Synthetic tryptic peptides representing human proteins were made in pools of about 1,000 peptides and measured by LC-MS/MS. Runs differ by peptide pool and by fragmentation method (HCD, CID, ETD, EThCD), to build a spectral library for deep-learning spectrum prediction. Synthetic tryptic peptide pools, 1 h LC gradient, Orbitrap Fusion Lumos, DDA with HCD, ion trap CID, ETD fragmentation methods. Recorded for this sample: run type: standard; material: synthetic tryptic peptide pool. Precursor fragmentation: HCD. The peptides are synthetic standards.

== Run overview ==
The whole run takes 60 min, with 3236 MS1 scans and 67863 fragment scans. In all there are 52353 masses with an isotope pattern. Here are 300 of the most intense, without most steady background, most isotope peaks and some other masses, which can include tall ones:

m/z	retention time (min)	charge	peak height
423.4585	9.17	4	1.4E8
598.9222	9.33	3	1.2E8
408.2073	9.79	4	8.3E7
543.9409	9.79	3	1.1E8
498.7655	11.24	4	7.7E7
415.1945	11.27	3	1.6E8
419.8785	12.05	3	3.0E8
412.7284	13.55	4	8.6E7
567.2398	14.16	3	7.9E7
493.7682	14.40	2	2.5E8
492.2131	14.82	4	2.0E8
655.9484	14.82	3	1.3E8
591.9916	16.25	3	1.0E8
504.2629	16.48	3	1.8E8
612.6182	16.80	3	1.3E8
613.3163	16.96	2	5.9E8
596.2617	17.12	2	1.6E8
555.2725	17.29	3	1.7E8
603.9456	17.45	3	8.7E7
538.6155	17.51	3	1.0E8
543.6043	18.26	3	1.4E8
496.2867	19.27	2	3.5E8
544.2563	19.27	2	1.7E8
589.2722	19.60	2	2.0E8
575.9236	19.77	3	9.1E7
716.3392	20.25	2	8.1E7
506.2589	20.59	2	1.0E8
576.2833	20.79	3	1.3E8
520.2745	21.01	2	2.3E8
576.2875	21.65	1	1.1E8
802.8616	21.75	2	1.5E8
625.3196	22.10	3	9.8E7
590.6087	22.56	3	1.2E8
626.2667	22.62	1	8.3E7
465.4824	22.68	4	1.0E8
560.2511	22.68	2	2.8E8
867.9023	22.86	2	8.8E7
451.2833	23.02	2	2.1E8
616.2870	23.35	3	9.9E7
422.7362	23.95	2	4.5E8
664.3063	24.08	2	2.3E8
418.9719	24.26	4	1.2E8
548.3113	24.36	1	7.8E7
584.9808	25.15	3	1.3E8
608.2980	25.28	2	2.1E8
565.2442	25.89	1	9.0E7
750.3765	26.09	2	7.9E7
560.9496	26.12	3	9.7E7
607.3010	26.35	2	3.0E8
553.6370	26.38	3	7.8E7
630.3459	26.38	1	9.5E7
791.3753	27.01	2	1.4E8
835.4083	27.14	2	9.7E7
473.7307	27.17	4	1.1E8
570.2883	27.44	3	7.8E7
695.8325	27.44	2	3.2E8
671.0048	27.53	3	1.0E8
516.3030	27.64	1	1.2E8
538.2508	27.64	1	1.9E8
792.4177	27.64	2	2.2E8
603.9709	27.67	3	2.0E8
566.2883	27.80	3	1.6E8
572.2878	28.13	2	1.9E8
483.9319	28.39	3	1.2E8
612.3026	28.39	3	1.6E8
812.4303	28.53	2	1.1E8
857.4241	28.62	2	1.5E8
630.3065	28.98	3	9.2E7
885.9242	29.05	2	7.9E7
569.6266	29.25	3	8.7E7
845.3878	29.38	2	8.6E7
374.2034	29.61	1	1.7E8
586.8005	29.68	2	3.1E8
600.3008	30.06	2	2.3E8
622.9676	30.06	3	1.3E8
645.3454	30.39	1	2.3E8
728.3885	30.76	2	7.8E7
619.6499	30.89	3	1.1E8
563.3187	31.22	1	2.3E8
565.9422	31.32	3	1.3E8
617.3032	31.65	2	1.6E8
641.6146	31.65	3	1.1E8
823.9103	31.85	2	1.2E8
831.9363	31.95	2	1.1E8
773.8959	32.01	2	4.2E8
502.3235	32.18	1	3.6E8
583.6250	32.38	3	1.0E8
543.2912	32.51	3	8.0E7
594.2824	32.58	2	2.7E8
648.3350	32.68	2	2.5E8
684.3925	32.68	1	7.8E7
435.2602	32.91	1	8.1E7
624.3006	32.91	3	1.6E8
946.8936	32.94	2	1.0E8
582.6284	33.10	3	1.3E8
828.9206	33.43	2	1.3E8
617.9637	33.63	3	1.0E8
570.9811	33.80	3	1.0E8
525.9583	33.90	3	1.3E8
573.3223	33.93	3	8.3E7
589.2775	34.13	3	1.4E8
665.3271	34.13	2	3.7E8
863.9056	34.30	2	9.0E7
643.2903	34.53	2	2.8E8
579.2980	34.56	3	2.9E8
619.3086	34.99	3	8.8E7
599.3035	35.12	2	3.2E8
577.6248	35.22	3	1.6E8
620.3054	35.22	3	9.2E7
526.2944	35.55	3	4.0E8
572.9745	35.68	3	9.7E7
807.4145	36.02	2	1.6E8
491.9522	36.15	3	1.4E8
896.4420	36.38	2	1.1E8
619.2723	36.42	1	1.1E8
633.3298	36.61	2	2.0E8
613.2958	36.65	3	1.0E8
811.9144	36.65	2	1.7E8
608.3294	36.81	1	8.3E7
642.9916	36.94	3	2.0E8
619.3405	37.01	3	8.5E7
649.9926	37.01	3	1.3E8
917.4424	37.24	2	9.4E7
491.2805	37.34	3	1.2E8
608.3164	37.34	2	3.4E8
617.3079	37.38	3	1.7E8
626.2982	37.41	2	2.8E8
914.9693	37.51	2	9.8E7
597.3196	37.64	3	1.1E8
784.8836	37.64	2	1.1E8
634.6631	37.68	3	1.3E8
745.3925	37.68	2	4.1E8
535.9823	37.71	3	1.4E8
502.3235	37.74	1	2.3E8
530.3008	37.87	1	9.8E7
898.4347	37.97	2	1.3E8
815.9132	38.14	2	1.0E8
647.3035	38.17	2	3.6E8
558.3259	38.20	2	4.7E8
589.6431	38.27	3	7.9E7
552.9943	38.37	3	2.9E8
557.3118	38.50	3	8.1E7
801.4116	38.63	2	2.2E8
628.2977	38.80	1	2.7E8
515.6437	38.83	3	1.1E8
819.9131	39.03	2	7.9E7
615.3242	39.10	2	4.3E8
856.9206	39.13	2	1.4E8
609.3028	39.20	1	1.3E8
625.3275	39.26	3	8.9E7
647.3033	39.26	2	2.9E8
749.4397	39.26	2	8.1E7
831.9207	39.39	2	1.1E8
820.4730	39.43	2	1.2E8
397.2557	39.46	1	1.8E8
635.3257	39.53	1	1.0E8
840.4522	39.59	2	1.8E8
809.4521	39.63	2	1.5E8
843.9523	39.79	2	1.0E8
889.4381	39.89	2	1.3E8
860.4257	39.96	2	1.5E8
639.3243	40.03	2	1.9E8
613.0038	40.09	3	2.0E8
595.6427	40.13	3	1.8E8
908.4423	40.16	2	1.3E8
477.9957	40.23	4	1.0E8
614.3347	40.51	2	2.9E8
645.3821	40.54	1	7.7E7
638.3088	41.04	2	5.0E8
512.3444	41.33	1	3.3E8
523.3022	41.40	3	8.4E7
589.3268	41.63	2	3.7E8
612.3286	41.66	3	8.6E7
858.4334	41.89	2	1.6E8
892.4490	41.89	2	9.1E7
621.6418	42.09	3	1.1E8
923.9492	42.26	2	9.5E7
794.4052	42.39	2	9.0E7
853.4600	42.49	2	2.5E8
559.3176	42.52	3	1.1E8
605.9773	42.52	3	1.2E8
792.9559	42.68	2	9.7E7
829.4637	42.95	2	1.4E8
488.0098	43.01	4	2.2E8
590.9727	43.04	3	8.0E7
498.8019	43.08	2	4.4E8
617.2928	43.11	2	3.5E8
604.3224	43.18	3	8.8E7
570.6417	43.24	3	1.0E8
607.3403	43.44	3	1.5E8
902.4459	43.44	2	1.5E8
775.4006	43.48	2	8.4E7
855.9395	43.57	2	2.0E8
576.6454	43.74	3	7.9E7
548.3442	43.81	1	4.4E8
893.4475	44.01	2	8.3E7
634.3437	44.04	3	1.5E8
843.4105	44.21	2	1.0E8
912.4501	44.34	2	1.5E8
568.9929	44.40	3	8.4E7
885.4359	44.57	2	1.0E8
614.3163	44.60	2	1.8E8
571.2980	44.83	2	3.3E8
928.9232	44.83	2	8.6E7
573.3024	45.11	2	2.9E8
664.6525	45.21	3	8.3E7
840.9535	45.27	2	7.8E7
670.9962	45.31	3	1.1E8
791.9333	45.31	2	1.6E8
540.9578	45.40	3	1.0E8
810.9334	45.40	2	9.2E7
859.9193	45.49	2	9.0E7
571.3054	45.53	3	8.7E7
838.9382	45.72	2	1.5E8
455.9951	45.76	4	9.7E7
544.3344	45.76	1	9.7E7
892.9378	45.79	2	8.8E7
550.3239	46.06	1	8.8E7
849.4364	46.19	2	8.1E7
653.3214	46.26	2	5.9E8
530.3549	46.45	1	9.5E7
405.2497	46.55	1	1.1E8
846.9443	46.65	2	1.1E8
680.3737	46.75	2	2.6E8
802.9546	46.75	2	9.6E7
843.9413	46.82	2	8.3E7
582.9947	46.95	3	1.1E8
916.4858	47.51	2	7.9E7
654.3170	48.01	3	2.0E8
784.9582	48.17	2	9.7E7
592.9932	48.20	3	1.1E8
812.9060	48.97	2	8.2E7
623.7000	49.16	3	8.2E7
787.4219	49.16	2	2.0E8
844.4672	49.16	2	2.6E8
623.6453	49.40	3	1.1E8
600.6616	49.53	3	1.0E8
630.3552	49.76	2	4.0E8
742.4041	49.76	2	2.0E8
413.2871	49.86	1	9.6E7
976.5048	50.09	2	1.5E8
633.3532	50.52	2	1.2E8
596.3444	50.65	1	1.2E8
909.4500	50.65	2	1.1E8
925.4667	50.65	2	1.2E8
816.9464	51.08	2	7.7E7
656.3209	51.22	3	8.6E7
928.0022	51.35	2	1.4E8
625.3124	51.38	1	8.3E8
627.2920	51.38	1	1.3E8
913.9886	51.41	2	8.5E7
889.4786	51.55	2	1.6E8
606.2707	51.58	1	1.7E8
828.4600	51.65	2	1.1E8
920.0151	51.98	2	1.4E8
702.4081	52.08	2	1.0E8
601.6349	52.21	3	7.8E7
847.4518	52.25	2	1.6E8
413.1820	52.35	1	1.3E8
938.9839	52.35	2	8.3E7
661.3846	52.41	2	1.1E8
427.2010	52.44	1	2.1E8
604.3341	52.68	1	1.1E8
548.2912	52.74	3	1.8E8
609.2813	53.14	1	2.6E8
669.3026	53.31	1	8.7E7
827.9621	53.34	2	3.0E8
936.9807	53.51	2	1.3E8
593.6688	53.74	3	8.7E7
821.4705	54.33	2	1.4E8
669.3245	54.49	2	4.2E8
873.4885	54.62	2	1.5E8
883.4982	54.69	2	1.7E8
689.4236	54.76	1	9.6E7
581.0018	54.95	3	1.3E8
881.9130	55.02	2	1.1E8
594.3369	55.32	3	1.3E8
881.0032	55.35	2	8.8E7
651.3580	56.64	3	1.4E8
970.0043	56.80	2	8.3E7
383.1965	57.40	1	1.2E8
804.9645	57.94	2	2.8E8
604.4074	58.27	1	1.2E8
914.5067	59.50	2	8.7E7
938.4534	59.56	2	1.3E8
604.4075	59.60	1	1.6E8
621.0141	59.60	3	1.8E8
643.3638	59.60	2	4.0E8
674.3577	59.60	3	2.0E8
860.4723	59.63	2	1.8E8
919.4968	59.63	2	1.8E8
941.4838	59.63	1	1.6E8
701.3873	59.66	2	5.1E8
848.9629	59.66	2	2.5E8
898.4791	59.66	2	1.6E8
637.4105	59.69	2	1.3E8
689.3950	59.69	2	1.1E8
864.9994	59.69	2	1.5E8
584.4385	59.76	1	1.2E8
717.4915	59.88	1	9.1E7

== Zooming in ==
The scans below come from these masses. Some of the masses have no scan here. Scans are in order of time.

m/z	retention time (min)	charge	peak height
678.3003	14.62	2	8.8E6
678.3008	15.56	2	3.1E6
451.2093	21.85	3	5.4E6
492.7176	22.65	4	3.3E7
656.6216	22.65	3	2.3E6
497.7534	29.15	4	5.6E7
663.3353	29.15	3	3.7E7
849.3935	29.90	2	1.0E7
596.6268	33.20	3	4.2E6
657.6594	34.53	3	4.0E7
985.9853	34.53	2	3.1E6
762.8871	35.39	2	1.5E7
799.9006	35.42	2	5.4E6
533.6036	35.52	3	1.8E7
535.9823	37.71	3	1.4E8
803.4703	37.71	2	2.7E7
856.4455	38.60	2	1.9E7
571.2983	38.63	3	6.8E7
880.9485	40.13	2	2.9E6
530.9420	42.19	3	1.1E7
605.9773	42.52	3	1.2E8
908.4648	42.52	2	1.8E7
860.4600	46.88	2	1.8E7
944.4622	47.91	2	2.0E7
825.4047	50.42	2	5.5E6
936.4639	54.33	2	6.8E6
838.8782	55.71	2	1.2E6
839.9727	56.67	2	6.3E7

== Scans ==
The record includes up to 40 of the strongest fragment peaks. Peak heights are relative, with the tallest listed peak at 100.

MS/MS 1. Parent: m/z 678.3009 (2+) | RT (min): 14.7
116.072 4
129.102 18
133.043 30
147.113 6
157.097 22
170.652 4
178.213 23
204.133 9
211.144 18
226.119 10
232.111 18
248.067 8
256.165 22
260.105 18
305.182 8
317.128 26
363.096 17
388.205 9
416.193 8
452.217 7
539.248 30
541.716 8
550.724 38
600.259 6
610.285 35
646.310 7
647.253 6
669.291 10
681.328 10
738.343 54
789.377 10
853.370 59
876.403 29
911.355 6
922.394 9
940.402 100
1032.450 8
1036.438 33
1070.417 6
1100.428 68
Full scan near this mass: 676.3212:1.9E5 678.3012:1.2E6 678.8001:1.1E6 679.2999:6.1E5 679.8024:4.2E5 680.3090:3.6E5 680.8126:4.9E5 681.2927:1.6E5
Assigned peaks:
ion	m/z
a2	129.102
imm(C(cam))	133.043
y1	147.113
b2	157.097
y2	204.133
internal VC[+57.0215]-CO	232.111
internal C[+57.0215]S	248.067
b3	256.165
internal VC[+57.0215]	260.105
y3	305.182
internal GVC[+57.0215]	317.128
internal C[+57.0215]SD	363.096
a4	388.205
b4	416.193
y4	452.217
y5	539.248
y11-H2O++	541.716
y11++	550.724
y12++	600.259
y6	610.285
parent-H2O++	669.291
y7	681.328
y8	738.343
y9-CH4SO	789.377
y9	853.370
y10-CH4SO	876.403
y10-H2O	922.394
y10	940.402
y11-CH4SO	1036.438
y11	1100.428
Possible sequences:
1. VGVC[+57.0215]SDGAASM[+15.9949]TGK 99%

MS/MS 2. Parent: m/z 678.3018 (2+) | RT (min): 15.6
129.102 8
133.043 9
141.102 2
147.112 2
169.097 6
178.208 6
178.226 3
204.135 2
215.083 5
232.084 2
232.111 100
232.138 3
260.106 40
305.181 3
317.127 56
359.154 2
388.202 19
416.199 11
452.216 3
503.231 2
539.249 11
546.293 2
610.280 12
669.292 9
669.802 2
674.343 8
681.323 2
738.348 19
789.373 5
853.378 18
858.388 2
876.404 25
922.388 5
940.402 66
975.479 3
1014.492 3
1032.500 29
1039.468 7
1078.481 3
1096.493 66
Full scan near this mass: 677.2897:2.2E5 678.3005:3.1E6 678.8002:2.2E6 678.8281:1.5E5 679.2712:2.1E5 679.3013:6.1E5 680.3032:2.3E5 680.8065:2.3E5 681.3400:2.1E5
Assigned peaks:
ion	m/z
a2	129.102
imm(C(cam))	133.043
y1	147.112
y2	204.135
internal C[+57.0215]V-CO	232.111
internal C[+57.0215]V	260.106
y3	305.181
b3	317.127
internal VSDG	359.154
a4	388.202
b4	416.199
y4	452.216
b5	503.231
y5	539.249
y6-CH4SO	546.293
y6	610.280
parent-H2O++	669.292
parent-H2O++ isotope	669.802
y8-CH4SO	674.343
y7	681.323
y8	738.348
y9-CH4SO	789.373
y9	853.378
y10-CH4SO	876.404
y10-H2O	922.388
y10	940.402
y11-CH4SO	975.479
y11	1039.468
Possible sequences:
1. VGC[+57.0215]VSDGAASM[+15.9949]TGK 50%
2. VGVC[+57.0215]SDGAASM[+15.9949]TGK 25%
Two adjacent residues could be the other way round.

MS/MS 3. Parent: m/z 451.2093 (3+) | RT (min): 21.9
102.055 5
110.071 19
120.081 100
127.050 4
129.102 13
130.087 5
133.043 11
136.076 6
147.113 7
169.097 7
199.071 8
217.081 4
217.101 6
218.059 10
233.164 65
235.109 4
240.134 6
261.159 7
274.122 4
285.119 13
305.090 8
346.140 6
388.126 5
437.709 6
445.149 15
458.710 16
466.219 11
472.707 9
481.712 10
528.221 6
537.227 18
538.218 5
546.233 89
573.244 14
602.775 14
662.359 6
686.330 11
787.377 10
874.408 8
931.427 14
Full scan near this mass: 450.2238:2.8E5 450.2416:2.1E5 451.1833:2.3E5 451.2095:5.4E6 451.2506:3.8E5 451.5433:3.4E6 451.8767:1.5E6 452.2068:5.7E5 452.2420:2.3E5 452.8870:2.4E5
Assigned peaks:
ion	m/z
imm(E)	102.055
imm(H)	110.071
imm(F)	120.081
imm(C(cam))	133.043
internal C[+57.0215]G	218.059
a2	233.164
b2	261.159
internal IC[+57.0215]	274.122
y2	285.119
internal C[+57.0215]GS	305.090
y7++	437.709
y3	445.149
y8++	466.219
y9-H2O++	537.227
y9++	546.233
y4	573.244
b10++	602.775
y5	686.330
y6	787.377
y7	874.408
y8	931.427
Possible sequences:
1. FIC[+57.0215]GSTLKC[+57.0215]HE 99%

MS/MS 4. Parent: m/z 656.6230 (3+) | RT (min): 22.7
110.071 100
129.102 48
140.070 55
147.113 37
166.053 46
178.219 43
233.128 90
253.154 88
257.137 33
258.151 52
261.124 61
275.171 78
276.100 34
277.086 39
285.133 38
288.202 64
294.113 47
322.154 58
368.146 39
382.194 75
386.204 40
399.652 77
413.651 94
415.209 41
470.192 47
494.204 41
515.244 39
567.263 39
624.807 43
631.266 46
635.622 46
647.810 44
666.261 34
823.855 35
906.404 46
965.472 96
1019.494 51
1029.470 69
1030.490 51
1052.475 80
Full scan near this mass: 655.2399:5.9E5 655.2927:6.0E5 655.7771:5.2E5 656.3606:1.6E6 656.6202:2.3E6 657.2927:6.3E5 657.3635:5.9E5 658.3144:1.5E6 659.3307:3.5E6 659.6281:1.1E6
Assigned peaks:
ion	m/z
imm(H)	110.071
a2	257.137
y2-CH4SO	258.151
b2	285.133
y2	322.154
b6++	413.651
b7++	470.192
y4	494.204
y9++	515.244
y5-CH4SO	567.263
y5	631.266
b5	666.261
b14++	823.855
y9-CH4SO	965.472
y9	1029.470
y9 isotope	1030.490
Possible sequences:
1. HFDEHC[+57.0215]LPSTIHGDM[+15.9949]R 90%

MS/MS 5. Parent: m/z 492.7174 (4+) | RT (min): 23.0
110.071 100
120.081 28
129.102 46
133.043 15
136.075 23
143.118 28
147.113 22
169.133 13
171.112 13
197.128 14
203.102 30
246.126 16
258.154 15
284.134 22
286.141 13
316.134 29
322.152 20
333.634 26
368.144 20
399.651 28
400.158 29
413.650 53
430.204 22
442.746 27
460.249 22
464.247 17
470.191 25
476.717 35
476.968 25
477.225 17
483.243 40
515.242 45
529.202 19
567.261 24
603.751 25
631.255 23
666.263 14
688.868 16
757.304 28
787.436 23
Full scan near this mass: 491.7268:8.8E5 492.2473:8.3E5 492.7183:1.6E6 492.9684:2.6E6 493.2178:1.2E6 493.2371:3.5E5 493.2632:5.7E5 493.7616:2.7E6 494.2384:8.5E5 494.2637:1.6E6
The same neutral mass as scan 4, at another charge and at about the same time. Shared peaks include that scan's b5, b6++, b7++, y2, y5 and y9++.
Assigned peaks:
ion	m/z
imm(H)	110.071
imm(F)	120.081
imm(C(cam))	133.043
y2-CH4SO	258.154
y5-CH4SO++	284.134
internal PST	286.141
y5++	316.134
y2	322.152
b5++	333.634
b3	400.158
b6++	413.650
y4-CH4SO	430.204
b7++	470.191
parent-CH4SO++++	476.717
parent-CH4SO++++ isotope	476.968
parent-CH4SO++++ 2nd isotope	477.225
y9-CH4SO++	483.243
y9++	515.242
b4	529.202
y5-CH4SO	567.261
b10-H2O++	603.751
y5	631.255
b5	666.263
Possible sequences:
1. HFDEHC[+57.0215]LPSTIHGDM[+15.9949]R 90%

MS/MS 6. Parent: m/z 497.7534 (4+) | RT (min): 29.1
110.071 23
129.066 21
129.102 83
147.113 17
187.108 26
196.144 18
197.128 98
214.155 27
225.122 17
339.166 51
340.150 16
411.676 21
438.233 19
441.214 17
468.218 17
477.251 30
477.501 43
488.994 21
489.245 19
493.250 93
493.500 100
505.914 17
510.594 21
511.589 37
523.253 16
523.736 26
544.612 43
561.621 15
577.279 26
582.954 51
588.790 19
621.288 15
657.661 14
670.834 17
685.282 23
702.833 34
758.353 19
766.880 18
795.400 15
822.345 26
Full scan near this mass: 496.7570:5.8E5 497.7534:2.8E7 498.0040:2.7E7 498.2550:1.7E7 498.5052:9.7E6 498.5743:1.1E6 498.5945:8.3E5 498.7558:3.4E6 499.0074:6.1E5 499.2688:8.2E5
Assigned peaks:
ion	m/z
imm(H)	110.071
y1-H2O	129.102
y1	147.113
a2	214.155
b2-NH3	225.122
b3-H2O	339.166
b3-NH3	340.150
y6++	411.676
b4-H2O	438.233
y3	441.214
y7++	468.218
parent-H2O++++	493.250
parent-NH3++++	493.500
y12+++	511.589
y8-NH3++	523.736
y13+++	544.612
y14+++	582.954
y9++	588.790
y5-CH4SO	621.288
y11-CH4SO++	670.834
y5	685.282
y11++	702.833
y6-CH4SO	758.353
y12++	766.880
b7-NH3	795.400
y6	822.345
Possible sequences:
1. QIDVKNNLQIHEDFM[+15.9949]K 99%

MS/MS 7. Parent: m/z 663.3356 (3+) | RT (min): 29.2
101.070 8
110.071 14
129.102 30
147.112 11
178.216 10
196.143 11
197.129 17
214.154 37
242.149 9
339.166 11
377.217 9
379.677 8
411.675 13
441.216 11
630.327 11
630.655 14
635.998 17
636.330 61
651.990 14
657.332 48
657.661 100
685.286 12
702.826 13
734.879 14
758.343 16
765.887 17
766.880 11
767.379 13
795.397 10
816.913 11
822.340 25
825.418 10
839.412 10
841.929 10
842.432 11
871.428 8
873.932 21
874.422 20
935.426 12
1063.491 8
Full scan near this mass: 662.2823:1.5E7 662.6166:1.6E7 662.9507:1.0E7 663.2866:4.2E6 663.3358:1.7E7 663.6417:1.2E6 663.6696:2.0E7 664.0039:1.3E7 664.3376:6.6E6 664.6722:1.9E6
Same neutral mass as scan 6, in a different charge state and at about the same time. The peaks in common include that scan's y1, y3, y5, y6, y6++, y11++ and y12++.
Assigned peaks:
ion	m/z
a1	101.070
imm(H)	110.071
y1-H2O	129.102
y1	147.112
a2	214.154
b2	242.149
b3-H2O	339.166
y3-CH4SO	377.217
y6-CH4SO++	379.677
y6++	411.675
y3	441.216
parent-H2O+++	657.332
parent-NH3+++	657.661
y5	685.286
y11++	702.826
y12-CH4SO++	734.879
y6-CH4SO	758.343
b13-NH3++	765.887
y12++	766.880
y12++ isotope	767.379
b7-NH3	795.397
y6	822.340
b14-NH3++	839.412
y14-CH4SO++	841.929
y14-CH4SO++ isotope	842.432
y7-CH4SO	871.428
y14++	873.932
y14++ isotope	874.422
y7	935.426
y8	1063.491
Possible sequences:
1. QIDVKNNLQIHEDFM[+15.9949]K 99%

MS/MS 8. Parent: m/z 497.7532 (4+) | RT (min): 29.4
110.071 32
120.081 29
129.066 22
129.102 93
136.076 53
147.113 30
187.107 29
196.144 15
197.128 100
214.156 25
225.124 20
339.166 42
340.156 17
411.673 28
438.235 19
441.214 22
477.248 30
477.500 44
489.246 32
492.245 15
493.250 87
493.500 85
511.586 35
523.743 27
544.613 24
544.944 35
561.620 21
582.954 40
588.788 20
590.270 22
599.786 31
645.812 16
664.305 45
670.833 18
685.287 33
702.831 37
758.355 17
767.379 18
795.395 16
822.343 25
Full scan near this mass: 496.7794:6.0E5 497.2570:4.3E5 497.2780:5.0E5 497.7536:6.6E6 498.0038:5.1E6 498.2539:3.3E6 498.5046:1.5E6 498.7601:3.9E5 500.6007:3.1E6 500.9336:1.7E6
Same precursor as scan 6 and at about the same time. Recurring here: scan 6's y5, y6, y6++, y9++, y11++, y12+++, y13+++ and y14+++.
Assigned peaks:
ion	m/z
imm(H)	110.071
imm(F)	120.081
y1-H2O	129.102
y1	147.113
a2	214.156
b2-NH3	225.124
b3-H2O	339.166
b3-NH3	340.156
y6++	411.673
b4-H2O	438.235
y3	441.214
y4-CH4SO	492.245
parent-H2O++++	493.250
parent-NH3++++	493.500
y12+++	511.586
y8-NH3++	523.743
y13+++	544.613
y13+++ isotope	544.944
y14+++	582.954
y9++	588.788
y10++	645.812
y11-CH4SO++	670.833
y5	685.287
y11++	702.831
y12-NH3++	758.355
b7-NH3	795.395
y6	822.343
Possible sequences:
1. QIDVKNNLQIHEDFM[+15.9949]K 99%

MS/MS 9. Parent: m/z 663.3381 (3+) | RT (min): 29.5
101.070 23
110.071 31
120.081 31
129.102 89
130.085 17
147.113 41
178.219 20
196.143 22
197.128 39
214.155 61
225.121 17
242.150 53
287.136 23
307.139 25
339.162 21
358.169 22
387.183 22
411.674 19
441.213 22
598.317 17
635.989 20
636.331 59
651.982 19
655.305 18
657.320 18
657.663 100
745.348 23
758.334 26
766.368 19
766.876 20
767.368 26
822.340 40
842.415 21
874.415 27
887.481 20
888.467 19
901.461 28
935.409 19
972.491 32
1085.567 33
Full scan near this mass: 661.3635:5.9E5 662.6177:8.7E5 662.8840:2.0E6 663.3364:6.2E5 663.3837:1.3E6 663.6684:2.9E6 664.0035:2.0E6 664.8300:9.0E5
Same precursor as scan 7 and at about the same time. Shared peaks include scan 7's b2, y1, y3, y6, y6++, y7 and y12++.
Assigned peaks:
ion	m/z
a1	101.070
imm(H)	110.071
imm(F)	120.081
y1-H2O	129.102
y1-NH3	130.085
y1	147.113
a2	214.155
b2-NH3	225.121
b2	242.150
b3-H2O	339.162
y6++	411.674
y3	441.213
parent-H2O+++	657.320
parent-NH3+++	657.663
y6-CH4SO	758.334
y12++	766.876
y12++ isotope	767.368
y6	822.340
y7	935.409
Possible sequences:
1. QIDVKNNLQIHEDFM[+15.9949]K 90%

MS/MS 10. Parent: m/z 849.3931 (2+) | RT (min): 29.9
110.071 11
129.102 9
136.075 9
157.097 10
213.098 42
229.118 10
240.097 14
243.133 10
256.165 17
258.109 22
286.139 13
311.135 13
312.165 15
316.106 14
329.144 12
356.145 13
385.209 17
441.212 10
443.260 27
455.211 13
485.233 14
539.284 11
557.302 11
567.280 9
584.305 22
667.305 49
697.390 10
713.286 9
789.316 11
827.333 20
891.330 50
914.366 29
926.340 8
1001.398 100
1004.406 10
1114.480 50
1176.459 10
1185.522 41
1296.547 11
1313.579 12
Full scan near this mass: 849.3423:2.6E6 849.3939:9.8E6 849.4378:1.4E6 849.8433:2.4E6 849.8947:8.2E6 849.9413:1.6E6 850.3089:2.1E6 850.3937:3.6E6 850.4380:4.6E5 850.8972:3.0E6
Assigned peaks:
ion	m/z
imm(H)	110.071
a2	129.102
b2	157.097
y2	213.098
internal VE	229.118
internal EQ-H2O	240.097
b3	256.165
internal EQ	258.109
internal GVE	286.139
internal EQA-H2O	311.135
y3	312.165
internal EQA	329.144
internal PEE	356.145
b4	385.209
y4	441.212
internal PEEV	455.211
b6-NH3	567.280
b6	584.305
y6	667.305
b7	697.390
y7	827.333
y8	914.366
y9	1001.398
y10	1114.480
y11	1185.522
y12-NH3	1296.547
y12	1313.579
Possible sequences:
1. VGVEQAISSC[+57.0215]PEEVHG 99%

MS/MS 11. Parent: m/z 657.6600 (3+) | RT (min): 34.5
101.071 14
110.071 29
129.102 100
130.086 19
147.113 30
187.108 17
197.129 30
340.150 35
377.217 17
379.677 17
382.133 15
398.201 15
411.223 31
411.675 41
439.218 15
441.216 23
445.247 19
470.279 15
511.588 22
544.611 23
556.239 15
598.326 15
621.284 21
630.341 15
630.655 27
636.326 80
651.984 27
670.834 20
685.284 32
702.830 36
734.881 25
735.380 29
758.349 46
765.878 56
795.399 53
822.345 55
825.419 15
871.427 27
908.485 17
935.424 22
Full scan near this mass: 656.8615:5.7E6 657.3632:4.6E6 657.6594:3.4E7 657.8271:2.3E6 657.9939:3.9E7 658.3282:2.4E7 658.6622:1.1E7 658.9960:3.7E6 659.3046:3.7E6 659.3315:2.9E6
Relative to scan 8, the neutral mass is about 17.03 Da lighter. The peaks in common include that scan's y1, y3, y5, y6, y6++, y11++ and y13+++.
Assigned peaks:
ion	m/z
imm(Q)	101.071
imm(H)	110.071
y1-H2O	129.102
y1-NH3	130.086
y1	147.113
a2	197.129
b3	340.150
y3-CH4SO	377.217
y6-CH4SO++	379.677
internal HED	382.133
b7++	398.201
a4	411.223
y6++	411.675
b4	439.218
y3	441.216
y13+++	544.611
y4	556.239
y5-CH4SO	621.284
parent-CH4SO+++	636.326
parent-NH3+++	651.984
y11-CH4SO++	670.834
y5	685.284
y11++	702.830
y6-CH4SO	758.349
b13++	765.878
b7	795.399
y6	822.345
y7-CH4SO	871.427
b8	908.485
y7	935.424
Possible sequences:
1. [-17.0265]-QIDVKNNLQIHEDFM[+15.9949]K 99%

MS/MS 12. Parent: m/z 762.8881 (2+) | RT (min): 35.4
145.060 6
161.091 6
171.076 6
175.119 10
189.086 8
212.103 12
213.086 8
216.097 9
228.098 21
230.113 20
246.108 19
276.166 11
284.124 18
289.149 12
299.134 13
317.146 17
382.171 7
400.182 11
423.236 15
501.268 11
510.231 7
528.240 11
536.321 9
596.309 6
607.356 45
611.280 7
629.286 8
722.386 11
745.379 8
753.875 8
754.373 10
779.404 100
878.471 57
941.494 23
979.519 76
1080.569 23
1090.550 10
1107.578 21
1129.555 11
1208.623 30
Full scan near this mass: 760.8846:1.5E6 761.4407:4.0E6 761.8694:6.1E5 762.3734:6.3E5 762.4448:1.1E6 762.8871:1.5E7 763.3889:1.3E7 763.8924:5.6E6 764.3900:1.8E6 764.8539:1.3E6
Assigned peaks:
ion	m/z
b2	145.060
y1	175.119
internal TQ-H2O	212.103
b3	216.097
internal TQ	230.113
y2	276.166
a4	289.149
b4-H2O	299.134
b4	317.146
y3	423.236
b6-H2O	528.240
y4	536.321
y11-NH3++	596.309
y5	607.356
b7-H2O	629.286
y6	722.386
parent-H2O++	753.875
parent-NH3++	754.373
y7	779.404
y8	878.471
y9	979.519
y10	1080.569
y11	1208.623
Possible sequences:
1. SGATQTTVGDALFTR 99%

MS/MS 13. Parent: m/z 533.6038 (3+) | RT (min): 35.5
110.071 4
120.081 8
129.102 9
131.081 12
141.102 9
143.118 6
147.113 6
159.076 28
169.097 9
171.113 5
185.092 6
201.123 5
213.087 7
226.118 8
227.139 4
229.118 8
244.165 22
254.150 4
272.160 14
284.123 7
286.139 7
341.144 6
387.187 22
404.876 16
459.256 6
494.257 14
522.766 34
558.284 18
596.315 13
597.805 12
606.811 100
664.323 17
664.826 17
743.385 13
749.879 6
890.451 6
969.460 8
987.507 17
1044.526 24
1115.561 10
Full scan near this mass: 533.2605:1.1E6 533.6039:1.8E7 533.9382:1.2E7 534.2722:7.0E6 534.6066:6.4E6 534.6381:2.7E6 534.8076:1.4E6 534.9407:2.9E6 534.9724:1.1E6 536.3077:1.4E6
Assigned peaks:
ion	m/z
imm(H)	110.071
imm(F)	120.081
y1-H2O	129.102
a2	131.081
internal PA-CO	141.102
internal GL-CO	143.118
y1	147.113
b2	159.076
internal PA	169.097
internal GL	171.113
internal DP-CO	185.092
internal LD-CO	201.123
internal DP	213.087
internal PAG	226.118
y2-NH3	227.139
internal LD	229.118
y2	244.165
b3-H2O	254.150
b3	272.160
internal DPA	284.123
internal GLD	286.139
internal DPAG	341.144
b4	387.187
y4	459.256
y8++	494.257
y9++	522.766
y10++	558.284
y5	596.315
y11-H2O++	597.805
y11++	606.811
y12++	664.323
y12++ isotope	664.826
y6	743.385
y7	890.451
y8	987.507
y9	1044.526
y10	1115.561
Possible sequences:
1. TGLDPAGPFFHNTPK 99%

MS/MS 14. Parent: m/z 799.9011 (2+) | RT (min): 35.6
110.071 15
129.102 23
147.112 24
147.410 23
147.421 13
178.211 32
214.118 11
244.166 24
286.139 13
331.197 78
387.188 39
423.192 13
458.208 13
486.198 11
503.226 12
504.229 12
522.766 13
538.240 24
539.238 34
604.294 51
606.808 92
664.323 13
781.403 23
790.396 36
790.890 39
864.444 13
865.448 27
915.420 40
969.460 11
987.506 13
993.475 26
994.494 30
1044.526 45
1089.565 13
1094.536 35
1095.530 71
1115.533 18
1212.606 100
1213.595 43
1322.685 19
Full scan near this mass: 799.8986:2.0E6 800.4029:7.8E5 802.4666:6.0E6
The same neutral mass as scan 13, in a different charge state and at about the same time. The peaks in common include scan 13's b4, y1, y2, y8, y9, y9++, y11++ and y12++.
Assigned peaks:
ion	m/z
imm(H)	110.071
y1-H2O	129.102
y1	147.112
y2	244.166
internal GLD	286.139
b4	387.188
y9++	522.766
y11++	606.808
y12++	664.323
parent-H2O++	790.890
y8	987.506
y9	1044.526
y11	1212.606
y11 isotope	1213.595
Possible sequences:
1. TGLDPAGPFFHNTPK 99%

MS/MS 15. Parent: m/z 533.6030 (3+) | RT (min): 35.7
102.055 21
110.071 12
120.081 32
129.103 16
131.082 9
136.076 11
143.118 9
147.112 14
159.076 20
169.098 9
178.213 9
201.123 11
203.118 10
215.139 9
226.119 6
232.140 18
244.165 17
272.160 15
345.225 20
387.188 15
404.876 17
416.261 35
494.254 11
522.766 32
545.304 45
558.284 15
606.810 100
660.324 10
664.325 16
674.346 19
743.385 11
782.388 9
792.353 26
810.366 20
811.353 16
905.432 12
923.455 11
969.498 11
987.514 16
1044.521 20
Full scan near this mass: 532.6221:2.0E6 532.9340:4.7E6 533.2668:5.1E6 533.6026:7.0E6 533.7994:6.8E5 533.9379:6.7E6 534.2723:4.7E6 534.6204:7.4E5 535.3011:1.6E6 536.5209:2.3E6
Same neutral mass as scan 14, in a different charge state and at about the same time. Shared peaks include that scan's b4, y1, y2, y9, y9++, y11++ and y12++.
Assigned peaks:
ion	m/z
imm(H)	110.071
imm(F)	120.081
y1-H2O	129.103
a2	131.082
y1	147.112
b2	159.076
internal PA	169.098
internal PAG	226.119
y2	244.165
b3	272.160
b4	387.188
y8++	494.254
y9++	522.766
y10++	558.284
y11++	606.810
y12++	664.325
y6	743.385
y8-H2O	969.498
y9	1044.521
Possible sequences:
1. TGLDPAGPFFHNTPK 99%

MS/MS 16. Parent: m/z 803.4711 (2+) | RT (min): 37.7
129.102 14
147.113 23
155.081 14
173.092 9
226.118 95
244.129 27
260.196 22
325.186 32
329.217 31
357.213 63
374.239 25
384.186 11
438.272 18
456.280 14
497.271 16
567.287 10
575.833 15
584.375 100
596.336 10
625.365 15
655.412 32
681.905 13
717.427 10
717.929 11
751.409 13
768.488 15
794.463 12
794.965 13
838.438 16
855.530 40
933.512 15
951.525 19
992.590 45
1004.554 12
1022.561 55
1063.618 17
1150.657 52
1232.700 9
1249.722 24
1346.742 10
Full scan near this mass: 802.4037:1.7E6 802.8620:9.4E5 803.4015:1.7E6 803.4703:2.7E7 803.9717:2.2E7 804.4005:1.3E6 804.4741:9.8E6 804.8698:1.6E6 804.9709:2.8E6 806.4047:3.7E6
Assigned peaks:
ion	m/z
y1-H2O	129.102
y1	147.113
b2-H2O	155.081
b2	173.092
b3-H2O	226.118
b3	244.129
y2	260.196
internal PLN	325.186
a4	329.217
b4	357.213
y3	374.239
b5-H2O	438.272
b5	456.280
y11++	575.833
y5	584.375
b7-H2O	596.336
y12++	625.365
y6	655.412
y13++	681.905
y14++	717.427
y14++ isotope	717.929
b8	751.409
parent-H2O++	794.463
parent-H2O++ isotope	794.965
b9	838.438
y8	855.530
b10-H2O	933.512
b10	951.525
y9	992.590
b11-H2O	1004.554
b11	1022.561
y10	1063.618
y11	1150.657
b13	1232.700
y12	1249.722
b14	1346.742
Possible sequences:
1. ATALVSAHSLAPLNLK 99%

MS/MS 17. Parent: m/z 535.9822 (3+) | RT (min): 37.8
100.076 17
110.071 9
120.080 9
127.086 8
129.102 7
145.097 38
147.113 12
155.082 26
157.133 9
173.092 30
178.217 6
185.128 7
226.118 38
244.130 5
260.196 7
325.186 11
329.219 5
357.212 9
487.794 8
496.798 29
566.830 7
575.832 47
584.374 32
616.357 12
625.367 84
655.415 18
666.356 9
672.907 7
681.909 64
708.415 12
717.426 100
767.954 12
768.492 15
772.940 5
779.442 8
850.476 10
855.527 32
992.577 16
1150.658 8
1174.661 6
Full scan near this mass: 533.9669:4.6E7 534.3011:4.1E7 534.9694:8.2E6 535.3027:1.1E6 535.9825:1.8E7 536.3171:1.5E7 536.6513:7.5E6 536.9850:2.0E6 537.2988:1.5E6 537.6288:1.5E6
Same neutral mass as scan 16, in a different charge state and at about the same time. The peaks in common include scan 16's y6, y8, y9, y11, y11++, y12++, y13++ and y14++.
Assigned peaks:
ion	m/z
imm(H)	110.071
y1-H2O	129.102
a2	145.097
y1	147.113
b2-H2O	155.082
internal AL-CO	157.133
b2	173.092
internal AL	185.128
b3-H2O	226.118
b3	244.130
y2	260.196
internal PLN	325.186
a4	329.219
b4	357.212
y9-H2O++	487.794
y9++	496.798
y11-H2O++	566.830
y11++	575.832
y5	584.374
y12-H2O++	616.357
y12++	625.367
y6	655.415
y13-H2O++	672.907
y13++	681.909
y14-H2O++	708.415
y14++	717.426
y15++	767.954
y7	768.492
y8	855.527
y9	992.577
y11	1150.658
Possible sequences:
1. ATALVSAHSLAPLNLK 99%

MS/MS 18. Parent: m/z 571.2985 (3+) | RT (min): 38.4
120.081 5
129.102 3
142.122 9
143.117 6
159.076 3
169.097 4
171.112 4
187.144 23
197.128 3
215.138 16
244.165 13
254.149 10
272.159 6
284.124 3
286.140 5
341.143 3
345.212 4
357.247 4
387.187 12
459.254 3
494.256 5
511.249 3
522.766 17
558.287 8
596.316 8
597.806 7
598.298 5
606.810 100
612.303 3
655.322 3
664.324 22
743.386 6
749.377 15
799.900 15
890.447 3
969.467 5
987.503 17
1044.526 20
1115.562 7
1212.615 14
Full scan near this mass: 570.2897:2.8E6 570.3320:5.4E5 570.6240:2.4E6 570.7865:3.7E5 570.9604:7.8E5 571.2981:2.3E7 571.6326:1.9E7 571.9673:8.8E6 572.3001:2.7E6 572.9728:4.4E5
Relative to scan 13, the neutral mass is about 113.08 Da heavier. The peaks in common include that scan's y8, y8++, y9, y9++, y10, y10++, y11++ and y12++. Shifted by that mass: scan 13's b2 to 272.159 (b3 here).
Assigned peaks:
ion	m/z
imm(F)	120.081
y1-H2O	129.102
internal GL-CO	143.117
internal TG	159.076
internal PA	169.097
internal GL	171.112
a2	187.144
b2-H2O	197.128
b2	215.138
y2	244.165
b3-H2O	254.149
b3	272.159
internal DPA	284.124
internal GLD	286.140
internal DPAG	341.143
y3	345.212
internal TGLD	387.187
y4	459.254
y8++	494.256
y9++	522.766
y10++	558.287
y5	596.316
y11-H2O++	597.806
y11-NH3++	598.298
y11++	606.810
y12-H2O++	655.322
y12++	664.324
y6	743.386
y14++	749.377
y15++	799.900
y7	890.447
y8	987.503
y9	1044.526
y10	1115.562
y11	1212.615
Possible sequences:
1. ITGLDPAGPFFHNTPK 99%

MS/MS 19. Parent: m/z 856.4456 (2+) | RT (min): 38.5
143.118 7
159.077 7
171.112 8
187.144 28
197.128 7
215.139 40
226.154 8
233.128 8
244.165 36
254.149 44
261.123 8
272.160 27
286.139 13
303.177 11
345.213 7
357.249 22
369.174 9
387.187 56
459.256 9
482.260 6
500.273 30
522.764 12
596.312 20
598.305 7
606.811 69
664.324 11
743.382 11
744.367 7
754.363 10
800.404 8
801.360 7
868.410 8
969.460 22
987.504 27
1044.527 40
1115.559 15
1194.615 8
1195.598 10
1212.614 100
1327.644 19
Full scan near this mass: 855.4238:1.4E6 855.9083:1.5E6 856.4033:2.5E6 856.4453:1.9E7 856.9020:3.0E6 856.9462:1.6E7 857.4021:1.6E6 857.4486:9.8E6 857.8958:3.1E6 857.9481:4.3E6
Same neutral mass as scan 18, in a different charge state and at about the same time. Shared peaks include that scan's y6, y8, y9, y9++, y10, y11, y11++ and y12++.
Assigned peaks:
ion	m/z
internal GL-CO	143.118
internal TG	159.077
internal GL	171.112
a2	187.144
b2-H2O	197.128
b2	215.139
y2-H2O	226.154
y2	244.165
b3-H2O	254.149
b3	272.160
internal GLD	286.139
y3	345.213
internal TGLD	387.187
y4	459.256
b5-H2O	482.260
b5	500.273
y9++	522.764
y5	596.312
y11++	606.811
y12++	664.324
y6	743.382
y8	987.504
y9	1044.527
y10	1115.559
y11-NH3	1195.598
y11	1212.614
y12	1327.644
Possible sequences:
1. ITGLDPAGPFFHNTPK 99%

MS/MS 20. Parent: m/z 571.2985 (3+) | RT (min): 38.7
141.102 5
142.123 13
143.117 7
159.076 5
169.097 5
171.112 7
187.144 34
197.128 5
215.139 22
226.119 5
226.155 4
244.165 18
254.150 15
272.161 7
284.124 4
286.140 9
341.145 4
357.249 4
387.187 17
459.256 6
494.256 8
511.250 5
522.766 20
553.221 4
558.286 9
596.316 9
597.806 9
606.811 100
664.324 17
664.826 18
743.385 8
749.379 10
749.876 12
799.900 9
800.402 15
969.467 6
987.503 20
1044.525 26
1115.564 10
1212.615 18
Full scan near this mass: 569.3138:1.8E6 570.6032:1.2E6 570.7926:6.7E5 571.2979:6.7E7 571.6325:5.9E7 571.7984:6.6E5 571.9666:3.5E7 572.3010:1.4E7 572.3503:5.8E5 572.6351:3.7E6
The same precursor as scan 18 and at about the same time. The peaks in common include that scan's y9++, y10, y10++, y11, y11++, y12++, y14++ and y15++.
Assigned peaks:
ion	m/z
internal PA-CO	141.102
internal GL-CO	143.117
internal TG	159.076
internal PA	169.097
internal GL	171.112
a2	187.144
b2-H2O	197.128
b2	215.139
internal PAG	226.119
y2-H2O	226.155
y2	244.165
b3-H2O	254.150
b3	272.161
internal DPA	284.124
internal GLD	286.140
internal DPAG	341.145
internal TGLD	387.187
y4	459.256
y8++	494.256
y9++	522.766
y10++	558.286
y5	596.316
y11-H2O++	597.806
y11++	606.811
y12++	664.324
y12++ isotope	664.826
y6	743.385
y14++	749.379
y14++ isotope	749.876
y15++	799.900
y15++ isotope	800.402
y8	987.503
y9	1044.525
y10	1115.564
y11	1212.615
Possible sequences:
1. ITGLDPAGPFFHNTPK 99%

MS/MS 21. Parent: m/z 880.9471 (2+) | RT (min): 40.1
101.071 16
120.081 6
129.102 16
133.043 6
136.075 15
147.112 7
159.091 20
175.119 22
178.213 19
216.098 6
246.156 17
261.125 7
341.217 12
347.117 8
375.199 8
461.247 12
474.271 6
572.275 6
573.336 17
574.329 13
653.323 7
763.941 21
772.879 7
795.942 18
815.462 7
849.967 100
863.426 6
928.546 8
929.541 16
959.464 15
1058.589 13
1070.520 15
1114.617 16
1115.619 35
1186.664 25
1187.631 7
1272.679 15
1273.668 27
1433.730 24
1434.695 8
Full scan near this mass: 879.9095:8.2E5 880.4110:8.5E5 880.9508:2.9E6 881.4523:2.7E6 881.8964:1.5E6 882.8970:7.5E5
Assigned peaks:
ion	m/z
imm(Q)	101.071
imm(C(cam))	133.043
y1	175.119
y2	246.156
y3	375.199
y4	474.271
y5	573.336
y7	815.462
y8	928.546
y10	1114.617
y12	1272.679
Possible sequences:
1. LSQC[+57.0215]SAGELEIVVEAR 99%

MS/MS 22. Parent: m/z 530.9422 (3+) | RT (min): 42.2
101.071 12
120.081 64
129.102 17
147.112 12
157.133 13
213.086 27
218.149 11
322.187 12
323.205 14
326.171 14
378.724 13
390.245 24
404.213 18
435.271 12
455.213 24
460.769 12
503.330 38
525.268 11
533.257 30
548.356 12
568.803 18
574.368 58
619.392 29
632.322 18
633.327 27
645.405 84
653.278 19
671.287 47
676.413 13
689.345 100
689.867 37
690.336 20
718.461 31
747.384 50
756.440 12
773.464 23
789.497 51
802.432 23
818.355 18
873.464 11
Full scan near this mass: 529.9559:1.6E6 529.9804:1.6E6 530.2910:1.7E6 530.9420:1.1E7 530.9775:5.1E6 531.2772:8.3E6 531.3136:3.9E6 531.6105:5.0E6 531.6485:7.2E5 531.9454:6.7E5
Assigned peaks:
ion	m/z
imm(Q)	101.071
imm(F)	120.081
y1-H2O	129.102
y1	147.112
b2	213.086
y6++	323.205
b3	326.171
y7-NH3++	378.724
y3	390.245
b4	455.213
y8++	460.769
y4	503.330
parent-NH3+++	525.268
y10++	568.803
y5	574.368
y11++	633.327
y6	645.405
b6-H2O	653.278
b6	671.287
y12++	689.867
y13++	747.384
y7-NH3	756.440
y7	773.464
b7	818.355
Possible sequences:
1. PDLESEFQAAISRK 50%
2. PDLESEFQAALSRK 50%
The I/L forms fit the peaks equally well.

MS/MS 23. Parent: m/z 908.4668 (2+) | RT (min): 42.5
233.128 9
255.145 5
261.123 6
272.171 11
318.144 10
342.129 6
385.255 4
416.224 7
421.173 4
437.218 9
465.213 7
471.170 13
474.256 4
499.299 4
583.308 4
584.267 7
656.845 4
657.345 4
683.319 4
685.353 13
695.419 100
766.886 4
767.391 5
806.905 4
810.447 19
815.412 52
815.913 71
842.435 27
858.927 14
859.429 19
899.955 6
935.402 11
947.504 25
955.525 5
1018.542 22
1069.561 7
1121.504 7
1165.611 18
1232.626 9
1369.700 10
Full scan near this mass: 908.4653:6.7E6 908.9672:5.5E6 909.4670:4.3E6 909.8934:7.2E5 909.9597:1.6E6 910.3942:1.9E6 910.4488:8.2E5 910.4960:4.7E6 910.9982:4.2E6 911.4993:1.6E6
Assigned peaks:
ion	m/z
internal PY-CO	233.128
y2-NH3	255.145
internal PY	261.123
y2	272.171
internal PYG	318.144
y3	385.255
internal PYGF	465.213
y8++	474.256
y4	499.299
y10++	583.308
y11++	656.845
y11++ isotope	657.345
internal PYGFFA	683.319
y12++	685.353
y6	695.419
y13++	766.886
y13++ isotope	767.391
y14-NH3++	806.905
y7	810.447
y14++	815.412
y14++ isotope	815.913
y15++	858.927
y15++ isotope	859.429
parent-NH3++	899.955
y8	947.504
y9	1018.542
b10	1121.504
y10	1165.611
y12	1369.700
Possible sequences:
1. VSPYGFFAHDPVNLPR 99%

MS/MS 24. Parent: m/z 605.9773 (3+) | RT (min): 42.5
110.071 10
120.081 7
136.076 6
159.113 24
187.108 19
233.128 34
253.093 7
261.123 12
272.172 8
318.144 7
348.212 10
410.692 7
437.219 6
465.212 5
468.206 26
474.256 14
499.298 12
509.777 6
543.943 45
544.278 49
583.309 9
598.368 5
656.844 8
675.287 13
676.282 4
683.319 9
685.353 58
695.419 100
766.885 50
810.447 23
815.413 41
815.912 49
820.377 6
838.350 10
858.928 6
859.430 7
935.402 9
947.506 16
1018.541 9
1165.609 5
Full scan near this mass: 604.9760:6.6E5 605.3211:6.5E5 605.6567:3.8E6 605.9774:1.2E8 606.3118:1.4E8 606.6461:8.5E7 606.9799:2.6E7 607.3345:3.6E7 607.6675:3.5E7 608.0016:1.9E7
Same neutral mass as scan 23, at another charge and at about the same time. Recurring here: that scan's y9, y10, y10++, y11++, y12++, y13++, y14++ and y15++.
Assigned peaks:
ion	m/z
imm(H)	110.071
imm(F)	120.081
imm(Y)	136.076
a2	159.113
b2	187.108
internal PY-CO	233.128
internal HD	253.093
internal PY	261.123
y2	272.172
internal PYG	318.144
y6++	348.212
internal PYGF	465.212
y8++	474.256
y4	499.298
y9++	509.777
y14+++	543.943
y14+++ isotope	544.278
y10++	583.309
y5	598.368
y11++	656.844
internal PYGFFA	683.319
y12++	685.353
y6	695.419
y13++	766.885
y7	810.447
y14++	815.413
y14++ isotope	815.912
y15++	858.928
y15++ isotope	859.430
y8	947.506
y9	1018.541
y10	1165.609
Possible sequences:
1. VSPYGFFAHDPVNLPR 99%

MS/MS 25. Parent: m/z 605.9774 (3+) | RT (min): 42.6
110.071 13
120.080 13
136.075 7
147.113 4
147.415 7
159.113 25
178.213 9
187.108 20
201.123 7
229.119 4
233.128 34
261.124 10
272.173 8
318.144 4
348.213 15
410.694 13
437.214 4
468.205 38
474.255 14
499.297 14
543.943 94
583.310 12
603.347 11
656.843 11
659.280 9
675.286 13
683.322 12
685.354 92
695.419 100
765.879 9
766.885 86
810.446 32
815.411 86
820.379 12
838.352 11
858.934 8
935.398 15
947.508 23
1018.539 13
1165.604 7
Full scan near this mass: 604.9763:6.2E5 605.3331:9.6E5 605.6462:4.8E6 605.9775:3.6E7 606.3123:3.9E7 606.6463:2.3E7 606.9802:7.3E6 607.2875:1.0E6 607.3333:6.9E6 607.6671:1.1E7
Same precursor as scan 24 and at about the same time. The peaks in common include scan 24's y10, y10++, y11++, y12++, y13++, y14++, y14+++ and y15++.
Assigned peaks:
ion	m/z
imm(H)	110.071
imm(F)	120.080
imm(Y)	136.075
a2	159.113
b2	187.108
internal PY-CO	233.128
internal PY	261.124
y2	272.173
internal PYG	318.144
y6++	348.213
y8++	474.255
y4	499.297
y14+++	543.943
y10++	583.310
y11++	656.843
internal PYGFFA	683.322
y12++	685.354
y6	695.419
y13++	766.885
y7	810.446
y14++	815.411
y15++	858.934
y8	947.508
y9	1018.539
y10	1165.604
Possible sequences:
1. VSPYGFFAHDPVNLPR 99%

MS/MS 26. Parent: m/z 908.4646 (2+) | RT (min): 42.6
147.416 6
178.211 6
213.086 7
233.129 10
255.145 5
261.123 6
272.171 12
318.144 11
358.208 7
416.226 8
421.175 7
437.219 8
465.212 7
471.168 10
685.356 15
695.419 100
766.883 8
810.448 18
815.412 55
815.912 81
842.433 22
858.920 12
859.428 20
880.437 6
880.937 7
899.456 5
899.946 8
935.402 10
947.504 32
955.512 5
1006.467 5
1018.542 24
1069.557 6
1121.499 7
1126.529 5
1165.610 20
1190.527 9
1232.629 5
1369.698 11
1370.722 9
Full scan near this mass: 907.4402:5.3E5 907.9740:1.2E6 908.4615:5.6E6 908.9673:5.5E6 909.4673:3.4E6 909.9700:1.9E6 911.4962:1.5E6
The same neutral mass as scan 25, at another charge and at about the same time. The peaks in common include scan 25's y7, y8, y9, y10, y12++, y13++, y14++ and y15++.
Assigned peaks:
ion	m/z
internal DP	213.086
internal PY-CO	233.129
y2-NH3	255.145
internal PY	261.123
y2	272.171
internal PYG	318.144
internal PYGF	465.212
y12++	685.356
y6	695.419
y13++	766.883
y7	810.448
y14++	815.412
y14++ isotope	815.912
y15++	858.920
y15++ isotope	859.428
parent-H2O++	899.456
parent-NH3++	899.946
y8	947.504
b9	1006.467
y9	1018.542
b10	1121.499
y10	1165.610
y12	1369.698
y12 isotope	1370.722
Possible sequences:
1. VSPYGFFAHDPVNLPR 99%

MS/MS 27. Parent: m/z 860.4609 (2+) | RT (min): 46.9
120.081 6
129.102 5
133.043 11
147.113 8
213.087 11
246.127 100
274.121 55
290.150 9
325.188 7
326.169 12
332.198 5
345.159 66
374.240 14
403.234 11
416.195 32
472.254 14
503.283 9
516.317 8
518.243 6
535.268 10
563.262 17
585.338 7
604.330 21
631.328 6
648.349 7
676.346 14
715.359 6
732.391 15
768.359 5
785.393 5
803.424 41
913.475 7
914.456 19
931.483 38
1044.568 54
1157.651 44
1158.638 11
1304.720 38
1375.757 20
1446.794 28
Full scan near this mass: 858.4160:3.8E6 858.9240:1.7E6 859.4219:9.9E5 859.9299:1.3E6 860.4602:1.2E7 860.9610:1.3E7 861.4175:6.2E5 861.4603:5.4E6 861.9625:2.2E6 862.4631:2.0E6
Assigned peaks:
ion	m/z
imm(F)	120.081
y1-H2O	129.102
a1	133.043
y1	147.113
a2	246.127
b2	274.121
internal AAF	290.150
internal AFL	332.198
b3	345.159
y3	374.240
internal IAAF	403.234
b4	416.195
y4	503.283
a5	535.268
b5	563.262
y5	604.330
a6	648.349
b6	676.346
y6-NH3	715.359
y6	732.391
y7	803.424
y8-H2O	913.475
y8-NH3	914.456
y8	931.483
y9	1044.568
y10	1157.651
y10 isotope	1158.638
y11	1304.720
y12	1375.757
y13	1446.794
Possible sequences:
1. C[+57.0215]IAAFLLQAQTENIK 99%

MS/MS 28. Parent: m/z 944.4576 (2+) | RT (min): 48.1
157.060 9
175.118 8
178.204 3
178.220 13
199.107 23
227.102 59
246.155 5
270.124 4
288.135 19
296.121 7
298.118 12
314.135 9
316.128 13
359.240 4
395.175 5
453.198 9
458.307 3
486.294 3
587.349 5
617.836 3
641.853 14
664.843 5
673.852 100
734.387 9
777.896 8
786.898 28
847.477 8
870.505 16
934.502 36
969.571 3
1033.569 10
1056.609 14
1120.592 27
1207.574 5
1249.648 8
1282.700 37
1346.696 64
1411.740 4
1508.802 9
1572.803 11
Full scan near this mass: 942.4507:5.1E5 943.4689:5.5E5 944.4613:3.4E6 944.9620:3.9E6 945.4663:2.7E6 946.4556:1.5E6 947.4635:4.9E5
Assigned peaks:
ion	m/z
y1	175.118
internal PE-CO	199.107
internal PE	227.102
y2	246.155
a2	288.135
internal PES-H2O	296.121
b2-H2O	298.118
internal PES	314.135
b2	316.128
y3	359.240
b3-H2O	395.175
internal PEPE	453.198
y4	458.307
y5	587.349
y12-CH4SO++	641.853
y12-H2O++	664.843
y12++	673.852
y6	734.387
y14-H2O++	777.896
y14++	786.898
y7	847.477
y8-CH4SO	870.505
y8	934.502
y9-CH4SO	969.571
y9	1033.569
y10-CH4SO	1056.609
y10	1120.592
y11	1249.648
y12-CH4SO	1282.700
y12	1346.696
y13-CH4SO	1411.740
y14-CH4SO	1508.802
y14	1572.803
Possible sequences:
1. EWPEPESVSLM[+15.9949]EVLAR 99%

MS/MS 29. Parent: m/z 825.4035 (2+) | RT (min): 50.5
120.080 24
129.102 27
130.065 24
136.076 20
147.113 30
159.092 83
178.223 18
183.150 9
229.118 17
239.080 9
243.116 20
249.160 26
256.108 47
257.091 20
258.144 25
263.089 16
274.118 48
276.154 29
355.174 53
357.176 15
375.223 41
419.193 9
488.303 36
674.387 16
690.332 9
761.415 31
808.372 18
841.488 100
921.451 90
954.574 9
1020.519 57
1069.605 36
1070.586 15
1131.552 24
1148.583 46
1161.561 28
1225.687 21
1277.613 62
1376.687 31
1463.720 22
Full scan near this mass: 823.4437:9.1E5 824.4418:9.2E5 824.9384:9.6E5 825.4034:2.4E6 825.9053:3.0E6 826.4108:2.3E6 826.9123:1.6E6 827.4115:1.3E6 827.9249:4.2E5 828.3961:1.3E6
Assigned peaks:
ion	m/z
y1-H2O	129.102
y1	147.113
imm(W)	159.092
internal VE	229.118
b2-H2O	256.108
y2-H2O	258.144
b2	274.118
y2	276.154
b3-H2O	355.174
internal VEQ	357.176
y3	375.223
y4	488.303
y5	674.387
y6	761.415
y7	921.451
y8	1020.519
y9-NH3	1131.552
y9	1148.583
y10	1277.613
y11	1376.687
y12	1463.720
Possible sequences:
1. WSVEQVC[+57.0215]SWLVEK 99%

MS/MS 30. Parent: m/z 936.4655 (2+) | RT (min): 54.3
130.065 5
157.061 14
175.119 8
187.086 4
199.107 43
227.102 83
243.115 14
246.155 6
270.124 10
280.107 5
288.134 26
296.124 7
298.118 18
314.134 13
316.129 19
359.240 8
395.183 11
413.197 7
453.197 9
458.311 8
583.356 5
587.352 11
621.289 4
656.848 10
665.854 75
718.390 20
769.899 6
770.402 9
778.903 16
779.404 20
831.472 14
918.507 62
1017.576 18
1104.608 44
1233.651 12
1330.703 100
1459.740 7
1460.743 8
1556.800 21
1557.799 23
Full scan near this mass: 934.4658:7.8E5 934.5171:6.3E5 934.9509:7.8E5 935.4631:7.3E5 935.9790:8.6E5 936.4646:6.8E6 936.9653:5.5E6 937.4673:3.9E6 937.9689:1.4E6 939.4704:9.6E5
Against scan 28, the neutral mass is about 15.98 Da lighter. Recurring here: scan 28's b2, y1, y2, y3, y4 and y5. Moved by the same mass: scan 28's y6 to 718.390, y8 to 918.507, y9 to 1017.576, y10 to 1104.608, y11 to 1233.651.
Assigned peaks:
ion	m/z
y1	175.119
internal PE-CO	199.107
internal PE	227.102
y2	246.155
a2	288.134
internal PES-H2O	296.124
b2-H2O	298.118
internal PES	314.134
b2	316.129
y3	359.240
internal PESV	413.197
internal PEPE	453.197
y4	458.311
y5	587.352
y12-H2O++	656.848
y12++	665.854
y6	718.390
y14-H2O++	769.899
y14-H2O++ isotope	770.402
y14++	778.903
y14++ isotope	779.404
y7	831.472
y8	918.507
y9	1017.576
y10	1104.608
y11	1233.651
y12	1330.703
y13	1459.740
y13 isotope	1460.743
y14	1556.800
y14 isotope	1557.799
Possible sequences:
1. EWPEPESVSLMEVLAR 99%

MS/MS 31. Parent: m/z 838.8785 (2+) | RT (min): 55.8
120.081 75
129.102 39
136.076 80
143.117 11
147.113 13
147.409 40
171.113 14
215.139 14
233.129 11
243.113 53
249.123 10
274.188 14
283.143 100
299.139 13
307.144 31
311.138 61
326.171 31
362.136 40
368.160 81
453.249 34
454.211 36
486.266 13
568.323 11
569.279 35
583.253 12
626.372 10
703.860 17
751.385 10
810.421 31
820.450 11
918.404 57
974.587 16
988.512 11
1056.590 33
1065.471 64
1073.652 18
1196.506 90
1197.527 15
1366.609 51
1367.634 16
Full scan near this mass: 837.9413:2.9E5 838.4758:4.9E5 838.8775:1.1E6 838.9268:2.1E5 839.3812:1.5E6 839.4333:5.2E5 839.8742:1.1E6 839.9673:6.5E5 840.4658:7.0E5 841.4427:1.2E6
Assigned peaks:
ion	m/z
imm(F)	120.081
y1-H2O	129.102
imm(Y)	136.076
internal GI-CO	143.117
y1	147.113
internal GI	171.113
internal TF	249.123
a2	283.143
y2	307.144
b2	311.138
b3	368.160
y3	454.211
y4	583.253
y7	918.404
y8	1065.471
y9	1196.506
y9 isotope	1197.527
y11	1366.609
y11 isotope	1367.634
Possible sequences:
1. YFGIMFSTFEFC[+57.0215]K 99%

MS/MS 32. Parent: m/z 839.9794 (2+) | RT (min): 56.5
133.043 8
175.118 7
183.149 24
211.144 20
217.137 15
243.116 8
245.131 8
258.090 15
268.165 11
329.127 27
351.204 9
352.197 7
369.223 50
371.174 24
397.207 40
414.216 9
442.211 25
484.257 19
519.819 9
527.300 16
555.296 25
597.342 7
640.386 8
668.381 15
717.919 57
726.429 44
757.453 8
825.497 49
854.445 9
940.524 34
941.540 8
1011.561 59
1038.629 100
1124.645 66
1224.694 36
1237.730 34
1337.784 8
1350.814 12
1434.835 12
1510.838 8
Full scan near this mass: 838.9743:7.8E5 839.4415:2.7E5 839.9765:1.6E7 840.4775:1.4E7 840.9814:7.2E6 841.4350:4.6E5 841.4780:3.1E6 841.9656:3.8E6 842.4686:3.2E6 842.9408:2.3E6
Assigned peaks:
ion	m/z
imm(C(cam))	133.043
y1	175.118
internal LP-CO	183.149
internal LP	211.144
internal PF-CO	217.137
internal PF	245.131
internal PC[+57.0215]	258.090
b3	329.127
y3-NH3	352.197
y3	369.223
internal PC[+57.0215]L	371.174
a4	414.216
b4	442.211
internal PC[+57.0215]LL	484.257
a5	527.300
b5	555.296
internal PC[+57.0215]LLL	597.342
a6	640.386
b6	668.381
y6	726.429
y7	825.497
b8	854.445
y8	940.524
y8 isotope	941.540
y9	1011.561
y10	1124.645
y11	1237.730
y12	1350.814
y13	1510.838
Possible sequences:
1. APC[+57.0215]LLLADVPFLPPR 90%

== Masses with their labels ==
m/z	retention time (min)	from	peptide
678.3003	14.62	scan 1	VGVC[+57.0215]SDGAASM[+15.9949]TGK
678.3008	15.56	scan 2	VGC[+57.0215]VSDGAASM[+15.9949]TGK (uncertain)
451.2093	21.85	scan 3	FIC[+57.0215]GSTLKC[+57.0215]HE
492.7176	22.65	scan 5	HFDEHC[+57.0215]LPSTIHGDM[+15.9949]R
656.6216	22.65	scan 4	HFDEHC[+57.0215]LPSTIHGDM[+15.9949]R
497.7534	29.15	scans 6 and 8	QIDVKNNLQIHEDFM[+15.9949]K
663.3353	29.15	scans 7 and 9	QIDVKNNLQIHEDFM[+15.9949]K
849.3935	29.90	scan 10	VGVEQAISSC[+57.0215]PEEVHG
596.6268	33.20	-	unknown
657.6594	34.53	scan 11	[-17.0265]-QIDVKNNLQIHEDFM[+15.9949]K
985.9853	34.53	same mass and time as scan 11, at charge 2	[-17.0265]-QIDVKNNLQIHEDFM[+15.9949]K
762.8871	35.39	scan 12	SGATQTTVGDALFTR
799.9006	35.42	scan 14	TGLDPAGPFFHNTPK
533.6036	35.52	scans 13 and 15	TGLDPAGPFFHNTPK
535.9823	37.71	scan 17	ATALVSAHSLAPLNLK
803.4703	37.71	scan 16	ATALVSAHSLAPLNLK
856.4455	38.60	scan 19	ITGLDPAGPFFHNTPK
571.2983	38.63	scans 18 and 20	ITGLDPAGPFFHNTPK
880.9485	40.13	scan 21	LSQC[+57.0215]SAGELEIVVEAR
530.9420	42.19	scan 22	PDLESEFQAAISRK (I or L uncertain)
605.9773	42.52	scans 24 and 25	VSPYGFFAHDPVNLPR
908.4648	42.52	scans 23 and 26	VSPYGFFAHDPVNLPR
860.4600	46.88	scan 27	C[+57.0215]IAAFLLQAQTENIK
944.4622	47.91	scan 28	EWPEPESVSLM[+15.9949]EVLAR
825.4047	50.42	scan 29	WSVEQVC[+57.0215]SWLVEK
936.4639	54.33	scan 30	EWPEPESVSLMEVLAR
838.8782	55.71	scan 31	YFGIMFSTFEFC[+57.0215]K
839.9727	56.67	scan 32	APC[+57.0215]LLLADVPFLPPR